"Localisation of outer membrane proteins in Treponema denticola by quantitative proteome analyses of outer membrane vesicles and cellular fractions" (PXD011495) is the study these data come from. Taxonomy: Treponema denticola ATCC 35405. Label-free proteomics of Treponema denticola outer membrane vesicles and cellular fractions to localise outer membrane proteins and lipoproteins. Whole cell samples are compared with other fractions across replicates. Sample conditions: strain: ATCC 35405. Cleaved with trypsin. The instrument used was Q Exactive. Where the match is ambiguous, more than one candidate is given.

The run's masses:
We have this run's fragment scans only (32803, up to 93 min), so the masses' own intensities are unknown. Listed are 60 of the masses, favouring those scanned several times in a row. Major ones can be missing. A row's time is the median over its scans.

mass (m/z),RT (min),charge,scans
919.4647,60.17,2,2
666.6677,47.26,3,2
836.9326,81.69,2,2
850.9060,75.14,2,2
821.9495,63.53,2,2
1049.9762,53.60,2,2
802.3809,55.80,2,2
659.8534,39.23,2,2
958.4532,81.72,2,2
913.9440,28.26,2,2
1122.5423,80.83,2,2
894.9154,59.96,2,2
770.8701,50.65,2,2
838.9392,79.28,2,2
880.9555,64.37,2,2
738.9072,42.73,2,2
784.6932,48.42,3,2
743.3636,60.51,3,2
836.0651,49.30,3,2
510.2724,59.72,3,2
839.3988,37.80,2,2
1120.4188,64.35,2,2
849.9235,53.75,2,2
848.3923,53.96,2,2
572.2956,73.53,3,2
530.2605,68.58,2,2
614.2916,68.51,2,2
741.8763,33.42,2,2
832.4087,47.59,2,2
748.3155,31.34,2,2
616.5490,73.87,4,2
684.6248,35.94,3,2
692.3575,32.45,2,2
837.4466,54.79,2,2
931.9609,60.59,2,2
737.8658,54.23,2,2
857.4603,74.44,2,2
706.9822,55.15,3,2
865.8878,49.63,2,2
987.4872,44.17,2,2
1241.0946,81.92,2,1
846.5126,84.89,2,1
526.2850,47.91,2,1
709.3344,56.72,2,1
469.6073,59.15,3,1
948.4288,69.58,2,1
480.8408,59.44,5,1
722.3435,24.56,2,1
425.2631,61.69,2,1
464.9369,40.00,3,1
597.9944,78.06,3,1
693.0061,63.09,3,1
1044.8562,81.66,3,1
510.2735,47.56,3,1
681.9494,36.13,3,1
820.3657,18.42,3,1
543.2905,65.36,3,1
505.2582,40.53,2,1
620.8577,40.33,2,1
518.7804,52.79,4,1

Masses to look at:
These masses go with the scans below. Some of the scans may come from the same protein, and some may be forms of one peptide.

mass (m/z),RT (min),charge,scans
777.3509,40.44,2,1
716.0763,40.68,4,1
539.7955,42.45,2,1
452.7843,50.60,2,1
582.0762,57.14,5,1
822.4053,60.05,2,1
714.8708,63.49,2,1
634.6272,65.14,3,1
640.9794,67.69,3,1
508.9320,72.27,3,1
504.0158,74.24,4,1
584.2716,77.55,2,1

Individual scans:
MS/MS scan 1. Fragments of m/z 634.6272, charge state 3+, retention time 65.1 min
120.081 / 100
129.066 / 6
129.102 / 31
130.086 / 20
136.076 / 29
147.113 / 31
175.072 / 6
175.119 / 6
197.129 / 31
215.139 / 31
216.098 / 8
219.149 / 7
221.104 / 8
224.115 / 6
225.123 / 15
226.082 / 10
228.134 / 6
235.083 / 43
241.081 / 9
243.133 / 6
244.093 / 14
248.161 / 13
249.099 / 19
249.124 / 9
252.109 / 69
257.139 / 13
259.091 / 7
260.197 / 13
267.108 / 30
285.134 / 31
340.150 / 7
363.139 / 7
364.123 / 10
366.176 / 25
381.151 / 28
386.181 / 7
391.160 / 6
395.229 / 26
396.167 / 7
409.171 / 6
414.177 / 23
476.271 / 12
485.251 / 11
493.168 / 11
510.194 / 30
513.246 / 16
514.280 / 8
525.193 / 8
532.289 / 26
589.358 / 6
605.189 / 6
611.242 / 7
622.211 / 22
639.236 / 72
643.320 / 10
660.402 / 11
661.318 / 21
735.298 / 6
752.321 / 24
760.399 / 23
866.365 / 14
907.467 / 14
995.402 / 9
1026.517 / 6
Assignment: NHEEEINEFVEHFTK
Confidence: almost certain
Source protein: Protein translocase subunit SecA (secA, Q73LG6)
Matched peaks: 147.11 [y1+], 248.16 [y2+], 395.23 [y3+], 532.29 [y4+], 760.40 [y6+], 907.47 [y7+], 252.11 [b2+], 381.15 [b3+], 510.19 [b4+], 639.24 [b5+], 752.32 [b6+], 866.37 [b7+], 995.40 [b8+], 129.10 [y1-H2O+], 130.09 [y1-NH3+], 514.28 [y4-H2O+], 643.32 [y5-H2O+], 235.08 [b2-NH3+], 363.14 [b3-H2O+], 364.12 [b3-NH3+], 493.17 [b4-NH3+], 622.21 [b5-NH3+], 735.30 [b6-NH3+], 224.12 [a2+], 611.24 [a5+], 215.14 [int(EI-CO)], 216.10 [int(NE-CO)], 225.12 [int(EI-H2O)], 226.08 [int(NE-H2O)], 228.13 [int(IN)], 241.08 [int(EE-H2O)], 243.13 [int(EI)], 244.09 [int(NE)], 249.10 [int(HE-H2O)], 249.12 [int(FT)], 257.14 [int(HF-CO)], 259.09 [int(EE)], 267.11 [int(HE)], 285.13 [int(HF)], 366.18 [int(VEH)], 386.18 [int(HFT)], 391.16 [int(NEF)], 396.17 [int(EHF-H2O)], 414.18 [int(EHF)], 513.25 [int(FVEH)], 525.19 [int(HEEE)], 120.08 [F immonium]

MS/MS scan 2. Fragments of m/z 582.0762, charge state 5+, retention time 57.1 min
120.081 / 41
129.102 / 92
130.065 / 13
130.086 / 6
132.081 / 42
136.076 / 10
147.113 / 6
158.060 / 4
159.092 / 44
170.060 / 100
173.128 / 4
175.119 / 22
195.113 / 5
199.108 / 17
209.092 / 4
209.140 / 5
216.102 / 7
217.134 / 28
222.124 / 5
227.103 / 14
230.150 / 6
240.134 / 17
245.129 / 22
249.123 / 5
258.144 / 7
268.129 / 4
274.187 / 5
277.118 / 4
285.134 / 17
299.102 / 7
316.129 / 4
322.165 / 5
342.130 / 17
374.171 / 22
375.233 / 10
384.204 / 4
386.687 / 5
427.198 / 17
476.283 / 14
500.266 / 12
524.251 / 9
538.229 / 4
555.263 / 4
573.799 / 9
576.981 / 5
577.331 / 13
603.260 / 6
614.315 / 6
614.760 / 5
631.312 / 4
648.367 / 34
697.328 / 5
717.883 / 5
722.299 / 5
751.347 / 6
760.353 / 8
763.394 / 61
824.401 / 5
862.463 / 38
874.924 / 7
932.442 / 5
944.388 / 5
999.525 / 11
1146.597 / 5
Assignment: unidentified

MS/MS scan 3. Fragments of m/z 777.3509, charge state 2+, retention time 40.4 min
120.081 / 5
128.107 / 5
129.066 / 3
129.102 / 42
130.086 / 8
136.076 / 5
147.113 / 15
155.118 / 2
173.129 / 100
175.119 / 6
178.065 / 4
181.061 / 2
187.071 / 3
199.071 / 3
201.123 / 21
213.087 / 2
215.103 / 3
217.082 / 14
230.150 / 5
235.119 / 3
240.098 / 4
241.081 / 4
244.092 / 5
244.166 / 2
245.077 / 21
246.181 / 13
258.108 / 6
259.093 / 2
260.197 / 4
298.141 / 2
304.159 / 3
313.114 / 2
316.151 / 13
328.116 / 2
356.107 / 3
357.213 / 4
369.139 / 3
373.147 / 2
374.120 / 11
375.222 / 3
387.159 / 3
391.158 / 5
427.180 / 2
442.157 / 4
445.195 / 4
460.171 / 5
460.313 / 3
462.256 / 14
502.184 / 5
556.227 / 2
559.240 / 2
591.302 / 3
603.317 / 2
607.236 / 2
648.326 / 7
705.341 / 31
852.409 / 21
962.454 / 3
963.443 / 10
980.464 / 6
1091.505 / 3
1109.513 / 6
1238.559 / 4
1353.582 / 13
Assignment: TVDEEQFGGESEVK
Confidence: almost certain
Source protein: Uncharacterized protein (TDE_2221, Q73KJ7)
Matched peaks: 147.11 [y1+], 246.18 [y2+], 375.22 [y3+], 462.26 [y4+], 591.30 [y5+], 648.33 [y6+], 705.34 [y7+], 852.41 [y8+], 980.46 [y9+], 1109.51 [y10+], 1238.56 [y11+], 1353.58 [y12+], 201.12 [b2+], 316.15 [b3+], 445.20 [b4+], 129.10 [y1-H2O+], 130.09 [y1-NH3+], 357.21 [y3-H2O+], 962.45 [y9-H2O+], 963.44 [y9-NH3+], 1091.51 [y10-H2O+], 298.14 [b3-H2O+], 427.18 [b4-H2O+], 556.23 [b5-H2O+], 173.13 [a2+], 187.07 [int(GE)], 199.07 [int(ES-H2O)], 215.10 [int(VD)], 217.08 [int(ES)], 240.10 [int(EQ-H2O)], 241.08 [int(EE-H2O)], 244.09 [int(GGE)], 245.08 [int(DE)], 258.11 [int(EQ)], 259.09 [int(EE)], 356.11 [int(DEE-H2O)], 374.12 [int(DEE)], 391.16 [int(FGGE)], 120.08 [F immonium]

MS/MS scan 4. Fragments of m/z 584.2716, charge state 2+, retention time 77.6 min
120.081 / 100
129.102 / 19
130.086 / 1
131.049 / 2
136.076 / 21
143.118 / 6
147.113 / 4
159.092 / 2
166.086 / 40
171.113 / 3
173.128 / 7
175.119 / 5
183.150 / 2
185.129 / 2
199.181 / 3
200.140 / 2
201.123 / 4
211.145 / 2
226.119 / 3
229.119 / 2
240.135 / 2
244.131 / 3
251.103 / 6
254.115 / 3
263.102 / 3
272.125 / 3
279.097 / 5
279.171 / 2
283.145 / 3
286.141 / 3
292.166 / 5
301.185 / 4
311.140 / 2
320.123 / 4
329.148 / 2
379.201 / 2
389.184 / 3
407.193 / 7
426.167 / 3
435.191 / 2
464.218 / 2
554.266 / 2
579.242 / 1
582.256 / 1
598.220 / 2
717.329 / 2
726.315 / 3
Assignment: YKDYFDGLF
Confidence: highly likely
Source protein: Uncharacterized protein (TDE_2221, Q73KJ7)
Matched peaks: 166.09 [y1+], 279.17 [y2+], 292.17 [b2+], 407.19 [b3+], 717.33 [b5+], 389.18 [b3-H2O+], 379.20 [a3+], 143.12 [int(GL-CO)], 171.11 [int(GL)], 244.13 [int(KD)], 251.10 [int(DY-CO)], 263.10 [int(FD)], 279.10 [int(DY)], 283.15 [int(YF-CO)], 286.14 [int(DGL)], 311.14 [int(YF)], 320.12 [int(FDG)], 426.17 [int(DYF)], 554.27 [int(KDYF)], 120.08 [F immonium], 136.08 [Y immonium]

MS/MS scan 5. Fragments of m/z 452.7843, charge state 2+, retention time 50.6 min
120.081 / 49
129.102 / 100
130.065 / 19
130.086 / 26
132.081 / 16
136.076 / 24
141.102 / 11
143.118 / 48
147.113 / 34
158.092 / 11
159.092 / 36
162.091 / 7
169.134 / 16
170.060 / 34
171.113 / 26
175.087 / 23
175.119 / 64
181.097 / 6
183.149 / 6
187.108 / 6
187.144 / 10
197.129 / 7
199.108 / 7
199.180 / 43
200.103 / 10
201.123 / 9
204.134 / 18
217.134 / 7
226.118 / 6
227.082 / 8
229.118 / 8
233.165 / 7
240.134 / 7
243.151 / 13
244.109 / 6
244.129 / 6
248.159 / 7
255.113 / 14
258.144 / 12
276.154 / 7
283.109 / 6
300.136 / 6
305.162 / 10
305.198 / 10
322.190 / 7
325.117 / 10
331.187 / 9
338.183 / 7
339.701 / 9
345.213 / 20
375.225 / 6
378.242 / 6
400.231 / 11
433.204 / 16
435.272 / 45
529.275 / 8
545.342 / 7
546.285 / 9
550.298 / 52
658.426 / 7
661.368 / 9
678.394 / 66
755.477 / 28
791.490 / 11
Assignment: LIKDIFR
Confidence: highly likely
Source protein: Protein translocase subunit SecA (secA, Q73LG6)
Matched peaks: 175.12 [y1+], 322.19 [y2+], 435.27 [y3+], 550.30 [y4+], 678.39 [y5+], 339.70 [y5++], 158.09 [y1-NH3+], 305.16 [y2-NH3+], 661.37 [y5-NH3+], 331.19 [y5-NH3++], 199.18 [a2+], 120.08 [F immonium]

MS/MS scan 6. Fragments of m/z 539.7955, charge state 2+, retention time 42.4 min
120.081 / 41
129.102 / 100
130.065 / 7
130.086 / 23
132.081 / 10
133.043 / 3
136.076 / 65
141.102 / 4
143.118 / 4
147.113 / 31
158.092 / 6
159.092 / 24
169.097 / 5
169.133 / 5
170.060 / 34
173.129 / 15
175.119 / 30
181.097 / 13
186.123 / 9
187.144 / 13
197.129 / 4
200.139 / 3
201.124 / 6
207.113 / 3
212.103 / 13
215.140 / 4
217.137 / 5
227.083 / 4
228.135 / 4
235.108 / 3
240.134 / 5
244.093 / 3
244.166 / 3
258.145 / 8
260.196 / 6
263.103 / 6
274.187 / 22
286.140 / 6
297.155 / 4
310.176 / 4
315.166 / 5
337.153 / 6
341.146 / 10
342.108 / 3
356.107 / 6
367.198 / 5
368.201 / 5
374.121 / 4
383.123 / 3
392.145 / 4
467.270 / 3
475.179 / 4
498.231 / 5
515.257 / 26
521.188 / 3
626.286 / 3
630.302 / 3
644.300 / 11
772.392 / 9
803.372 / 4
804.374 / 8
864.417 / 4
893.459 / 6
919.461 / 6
Assignment: GKEEDFLIK
Confidence: highly likely
Source protein: Uncharacterized protein (TDE_2221, Q73KJ7)
Matched peaks: 147.11 [y1+], 260.20 [y2+], 893.46 [y7+], 186.12 [b2+], 315.17 [b3+], 129.10 [y1-H2O+], 130.09 [y1-NH3+], 169.10 [b2-NH3+], 297.16 [b3-H2O+], 120.08 [F immonium]

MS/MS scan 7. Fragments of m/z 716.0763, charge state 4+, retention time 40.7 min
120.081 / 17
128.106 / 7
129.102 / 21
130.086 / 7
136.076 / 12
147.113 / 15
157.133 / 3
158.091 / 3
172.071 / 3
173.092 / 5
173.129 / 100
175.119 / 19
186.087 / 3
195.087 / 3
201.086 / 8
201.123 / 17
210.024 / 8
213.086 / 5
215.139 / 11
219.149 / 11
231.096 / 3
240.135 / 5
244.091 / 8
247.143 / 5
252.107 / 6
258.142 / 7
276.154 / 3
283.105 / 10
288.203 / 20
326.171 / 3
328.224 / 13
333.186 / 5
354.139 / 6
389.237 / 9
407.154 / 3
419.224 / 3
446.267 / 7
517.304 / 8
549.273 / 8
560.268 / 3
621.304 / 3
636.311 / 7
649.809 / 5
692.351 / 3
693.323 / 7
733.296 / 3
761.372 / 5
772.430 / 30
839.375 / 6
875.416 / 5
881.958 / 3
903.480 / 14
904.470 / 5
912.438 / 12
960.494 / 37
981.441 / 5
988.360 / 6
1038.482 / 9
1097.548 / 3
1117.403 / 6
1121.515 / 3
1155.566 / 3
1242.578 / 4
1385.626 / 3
Assignment: SIQGNAQHNSM(ox)GSFSGSGHGMGPTALSAR with an M+1 precursor
Confidence: more likely than not
Source protein: Protein translocase subunit SecA (secA, Q73LG6), if the peptide is right
Matched peaks: 175.12 [y1+], 333.19 [y3+], 446.27 [y4+], 517.30 [y5+], 772.43 [y8+], 903.48 [y9+], 960.49 [y10+], 1097.55 [y11+], 549.27 [y11++], 621.30 [y13++], 649.81 [y14++], 693.32 [y15++], 201.12 [b2+], 158.09 [y1-NH3+], 173.13 [a2+], 172.07 [int(GN)], 173.09 [int(TA)], 186.09 [int(QG)], 195.09 [int(GH)], 252.11 [int(HN)], 120.08 [F immonium]

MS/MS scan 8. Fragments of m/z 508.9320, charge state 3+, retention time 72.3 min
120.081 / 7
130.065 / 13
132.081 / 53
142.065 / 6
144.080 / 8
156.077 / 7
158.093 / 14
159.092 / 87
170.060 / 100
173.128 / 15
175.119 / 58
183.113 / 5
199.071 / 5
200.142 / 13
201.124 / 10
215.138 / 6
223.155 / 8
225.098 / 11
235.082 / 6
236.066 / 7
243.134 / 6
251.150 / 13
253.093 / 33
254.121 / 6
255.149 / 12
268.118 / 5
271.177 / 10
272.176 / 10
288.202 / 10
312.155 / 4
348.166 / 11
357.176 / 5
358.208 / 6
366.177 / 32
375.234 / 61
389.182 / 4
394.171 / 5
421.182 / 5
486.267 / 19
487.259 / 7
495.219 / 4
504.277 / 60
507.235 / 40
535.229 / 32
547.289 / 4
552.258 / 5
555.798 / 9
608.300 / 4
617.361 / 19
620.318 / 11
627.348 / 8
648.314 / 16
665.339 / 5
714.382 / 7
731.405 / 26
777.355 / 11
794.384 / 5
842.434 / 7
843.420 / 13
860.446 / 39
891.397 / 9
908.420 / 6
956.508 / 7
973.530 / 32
Assignment: WLDHLENLESLR
Confidence: almost certain
Source protein: Protein translocase subunit SecA (secA, Q73LG6)
Matched peaks: 175.12 [y1+], 288.20 [y2+], 375.23 [y3+], 504.28 [y4+], 617.36 [y5+], 731.41 [y6+], 860.45 [y7+], 973.53 [y8+], 555.80 [y9++], 552.26 [b4+], 665.34 [b5+], 794.38 [b6+], 908.42 [b7+], 158.09 [y1-NH3+], 271.18 [y2-NH3+], 358.21 [y3-NH3+], 486.27 [y4-H2O+], 714.38 [y6-NH3+], 842.43 [y7-H2O+], 843.42 [y7-NH3+], 956.51 [y8-NH3+], 547.29 [y9-NH3++], 891.40 [b7-NH3+], 272.18 [a2+], 173.13 [int(SL-CO)], 183.11 [int(SL-H2O)], 201.12 [int(SL)], 215.14 [int(LE-CO)], 223.16 [int(HL-CO)], 225.10 [int(DH-CO)], 243.13 [int(LE)], 251.15 [int(HL)], 253.09 [int(DH)], 357.18 [int(LEN)], 366.18 [int(LDH)], 495.22 [int(DHLE)], 159.09 [W immonium]

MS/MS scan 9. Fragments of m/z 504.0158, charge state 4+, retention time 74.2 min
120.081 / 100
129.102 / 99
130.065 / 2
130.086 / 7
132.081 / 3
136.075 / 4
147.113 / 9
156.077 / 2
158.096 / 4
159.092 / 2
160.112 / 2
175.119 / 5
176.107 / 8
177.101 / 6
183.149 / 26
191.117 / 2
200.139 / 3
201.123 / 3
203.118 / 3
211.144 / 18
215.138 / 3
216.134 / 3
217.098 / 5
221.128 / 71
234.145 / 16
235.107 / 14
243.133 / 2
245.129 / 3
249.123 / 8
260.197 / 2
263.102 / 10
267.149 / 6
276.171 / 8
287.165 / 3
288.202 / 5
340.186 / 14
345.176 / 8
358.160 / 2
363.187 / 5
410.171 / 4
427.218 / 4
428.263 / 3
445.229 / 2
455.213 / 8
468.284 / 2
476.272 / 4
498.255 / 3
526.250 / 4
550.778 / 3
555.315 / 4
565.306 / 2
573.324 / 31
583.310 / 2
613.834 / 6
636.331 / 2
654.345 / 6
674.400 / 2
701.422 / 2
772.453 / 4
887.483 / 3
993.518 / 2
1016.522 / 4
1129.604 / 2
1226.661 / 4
Assignment: TFFDFKPLEDAKPLESK with an M+1 precursor
Confidence: almost certain
Source protein: Uncharacterized protein (TDE_2221, Q73KJ7)
Matched peaks: 147.11 [y1+], 234.15 [y2+], 363.19 [y3+], 476.27 [y4+], 573.32 [y5+], 287.17 [y5++], 701.42 [y6+], 772.45 [y7+], 887.48 [y8+], 1016.52 [y9+], 1129.60 [y10+], 565.31 [y10++], 1226.66 [y11+], 613.83 [y11++], 249.12 [b2+], 129.10 [y1-H2O+], 130.09 [y1-NH3+], 216.13 [y2-H2O+], 345.18 [y3-H2O+], 555.32 [y5-H2O+], 221.13 [a2+], 183.15 [int(PL-CO)], 200.14 [int(AK)], 211.14 [int(PL)], 215.14 [int(LE-CO)], 235.11 [int(FD-CO)], 243.13 [int(LE)], 263.10 [int(FD)], 276.17 [int(FK)], 340.19 [int(PLE)], 358.16 [int(LED)], 410.17 [int(FFD)], 427.22 [int(PLES)], 455.21 [int(PLED)], 468.28 [int(KPLE)], 526.25 [int(PLEDA)], 654.35 [int(PLEDAK)], 120.08 [F immonium]

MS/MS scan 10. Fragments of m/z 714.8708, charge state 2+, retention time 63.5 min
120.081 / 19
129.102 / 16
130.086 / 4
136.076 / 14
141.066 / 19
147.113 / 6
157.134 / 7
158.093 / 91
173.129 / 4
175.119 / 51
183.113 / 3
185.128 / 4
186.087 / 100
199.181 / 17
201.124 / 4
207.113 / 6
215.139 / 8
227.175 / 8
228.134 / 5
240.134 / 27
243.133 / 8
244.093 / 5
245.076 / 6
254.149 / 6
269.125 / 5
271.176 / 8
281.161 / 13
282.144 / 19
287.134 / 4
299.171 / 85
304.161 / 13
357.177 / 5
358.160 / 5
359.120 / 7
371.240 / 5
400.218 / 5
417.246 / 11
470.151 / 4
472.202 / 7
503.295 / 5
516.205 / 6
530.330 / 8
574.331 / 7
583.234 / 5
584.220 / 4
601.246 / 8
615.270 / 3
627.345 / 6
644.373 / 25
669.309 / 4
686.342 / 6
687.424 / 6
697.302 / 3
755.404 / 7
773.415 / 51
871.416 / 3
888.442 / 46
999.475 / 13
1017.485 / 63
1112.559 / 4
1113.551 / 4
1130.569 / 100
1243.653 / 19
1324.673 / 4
Assignment: NAILEDENLIER
Confidence: almost certain
Source protein: Protein translocase subunit SecA (secA, Q73LG6)
Matched peaks: 175.12 [y1+], 304.16 [y2+], 417.25 [y3+], 530.33 [y4+], 644.37 [y5+], 773.42 [y6+], 888.44 [y7+], 1017.49 [y8+], 1130.57 [y9+], 1243.65 [y10+], 186.09 [b2+], 299.17 [b3+], 287.13 [y2-NH3+], 400.22 [y3-NH3+], 627.35 [y5-NH3+], 755.40 [y6-H2O+], 871.42 [y7-NH3+], 999.48 [y8-H2O+], 1112.56 [y9-H2O+], 1113.55 [y9-NH3+], 281.16 [b3-H2O+], 282.14 [b3-NH3+], 158.09 [a2+], 271.18 [a3+], 157.13 [int(AI-CO)], 185.13 [int(AI)], 199.18 [int(IL-CO)], 215.14 [int(LE-CO)], 227.18 [int(IL)], 228.13 [int(NL)], 243.13 [int(LE)], 244.09 [int(EN)], 245.08 [int(ED)], 357.18 [int(ENL)], 358.16 [int(LED)], 359.12 [int(DEN)], 472.20 [int(DENL)]

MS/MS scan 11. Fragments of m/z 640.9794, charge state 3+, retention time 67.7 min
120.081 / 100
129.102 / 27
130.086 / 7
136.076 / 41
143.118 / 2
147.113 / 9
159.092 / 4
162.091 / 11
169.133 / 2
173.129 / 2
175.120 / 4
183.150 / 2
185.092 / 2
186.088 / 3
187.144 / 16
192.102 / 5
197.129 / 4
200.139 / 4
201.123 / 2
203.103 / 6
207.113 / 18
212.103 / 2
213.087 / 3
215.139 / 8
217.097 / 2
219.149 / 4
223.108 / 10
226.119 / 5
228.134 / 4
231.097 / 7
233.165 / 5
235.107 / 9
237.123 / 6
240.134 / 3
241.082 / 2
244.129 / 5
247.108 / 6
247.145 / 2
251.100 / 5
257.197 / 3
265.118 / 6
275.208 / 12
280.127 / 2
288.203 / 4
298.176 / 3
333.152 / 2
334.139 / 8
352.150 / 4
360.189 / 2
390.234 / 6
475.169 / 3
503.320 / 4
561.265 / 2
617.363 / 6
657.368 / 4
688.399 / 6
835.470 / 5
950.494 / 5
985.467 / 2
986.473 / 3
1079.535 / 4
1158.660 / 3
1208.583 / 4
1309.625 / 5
Assignment: FSYTLTEEDFANIDKK
Confidence: almost certain
Source protein: Protein translocase subunit SecA (secA, Q73LG6)
Matched peaks: 147.11 [y1+], 275.21 [y2+], 390.23 [y3+], 503.32 [y4+], 617.36 [y5+], 688.40 [y6+], 835.47 [y7+], 950.49 [y8+], 1079.54 [y9+], 1208.58 [y10+], 1309.63 [y11+], 235.11 [b2+], 129.10 [y1-H2O+], 130.09 [y1-NH3+], 257.20 [y2-H2O+], 217.10 [b2-H2O+], 207.11 [a2+], 186.09 [int(AN)], 187.14 [int(TL-CO)], 197.13 [int(TL-H2O)], 200.14 [int(NI-CO)], 203.10 [int(TE-CO)], 213.09 [int(TE-H2O)], 215.14 [int(TL)], 223.11 [int(SY-CO)], 228.13 [int(NI)], 231.10 [int(TE)], 237.12 [int(YT-CO)], 244.13 [int(DK)], 247.11 [int(YT-H2O)], 251.10 [int(SY)], 265.12 [int(YT)], 334.14 [int(DFA)], 352.15 [int(SYT)], 475.17 [int(TEED)], 120.08 [F immonium], 136.08 [Y immonium]

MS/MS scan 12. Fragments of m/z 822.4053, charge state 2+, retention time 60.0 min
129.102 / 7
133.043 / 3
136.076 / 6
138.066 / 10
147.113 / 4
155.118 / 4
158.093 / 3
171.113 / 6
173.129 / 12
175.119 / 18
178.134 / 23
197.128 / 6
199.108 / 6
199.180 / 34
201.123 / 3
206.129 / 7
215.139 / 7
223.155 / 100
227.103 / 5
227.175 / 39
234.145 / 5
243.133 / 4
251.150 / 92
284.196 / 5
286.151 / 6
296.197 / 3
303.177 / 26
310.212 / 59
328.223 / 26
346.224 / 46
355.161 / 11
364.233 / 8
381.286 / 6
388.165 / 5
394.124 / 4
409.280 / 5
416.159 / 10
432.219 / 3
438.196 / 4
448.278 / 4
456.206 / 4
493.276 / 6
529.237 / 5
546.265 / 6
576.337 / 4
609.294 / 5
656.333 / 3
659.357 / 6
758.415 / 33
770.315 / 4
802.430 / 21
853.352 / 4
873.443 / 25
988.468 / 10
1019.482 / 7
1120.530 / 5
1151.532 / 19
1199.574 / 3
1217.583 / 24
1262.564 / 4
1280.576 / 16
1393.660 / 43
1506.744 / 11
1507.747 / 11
Assignment: HLLEYDDVLNEQR
Confidence: almost certain
Source protein: Protein translocase subunit SecA (secA, Q73LG6)
Matched peaks: 175.12 [y1+], 303.18 [y2+], 432.22 [y3+], 546.27 [y4+], 758.42 [y6+], 873.44 [y7+], 988.47 [y8+], 1151.53 [y9+], 1280.58 [y10+], 1393.66 [y11+], 1506.74 [y12+], 251.15 [b2+], 364.23 [b3+], 493.28 [b4+], 656.33 [b5+], 158.09 [y1-NH3+], 286.15 [y2-NH3+], 529.24 [y4-NH3+], 1262.56 [y10-H2O+], 346.22 [b3-H2O+], 223.16 [a2+], 215.14 [int(LE-CO)], 243.13 [int(LE)], 394.12 [int(YDD)], 136.08 [Y immonium], 1507.75 [y12+ isotope]
Probably mixed in: LLTVPTGC(cam)PEQTLSK (2+, m/z 822.44): 147.11 [y1+], 227.18 [b2+], 234.15 [y2+], 328.22 [b3+], 448.28 [y4+], 576.34 [y5+], 802.43 [y7+], 1019.48 [y9+], 1120.53 [y10+], 1217.58 [y11+]

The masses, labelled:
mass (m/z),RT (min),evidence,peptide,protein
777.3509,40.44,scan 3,TVDEEQFGGESEVK,Uncharacterized protein (Q73KJ7)
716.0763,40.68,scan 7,SIQGNAQHNSM(ox)GSFSGSGHGMGPTALSAR with an M+1 precursor (uncertain),"secA, if the peptide is right"
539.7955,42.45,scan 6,GKEEDFLIK,Uncharacterized protein (Q73KJ7)
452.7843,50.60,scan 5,LIKDIFR,secA
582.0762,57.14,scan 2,not assigned,-
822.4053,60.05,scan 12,HLLEYDDVLNEQR,secA
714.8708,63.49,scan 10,NAILEDENLIER,secA
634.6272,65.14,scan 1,NHEEEINEFVEHFTK,secA
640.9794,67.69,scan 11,FSYTLTEEDFANIDKK,secA
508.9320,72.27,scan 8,WLDHLENLESLR,secA
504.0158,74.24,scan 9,TFFDFKPLEDAKPLESK with an M+1 precursor,Uncharacterized protein (Q73KJ7)
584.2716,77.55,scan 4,YKDYFDGLF,Uncharacterized protein (Q73KJ7)

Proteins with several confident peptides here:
- Scans 1, 5, 8, 10, 11 and 12: 6 peptides of Protein translocase subunit SecA (secA, Q73LG6). These scans cover residues 657-669, 677-688, 718-724, 727-757 and 787-798 of its 922 residues. Scan 7 may belong here too.
- Scans 3, 4, 6 and 9: 4 peptides of Uncharacterized protein (TDE_2221, Q73KJ7). These scans cover residues 139-152, 187-203, 259-267 and 336-344 of its 344 residues.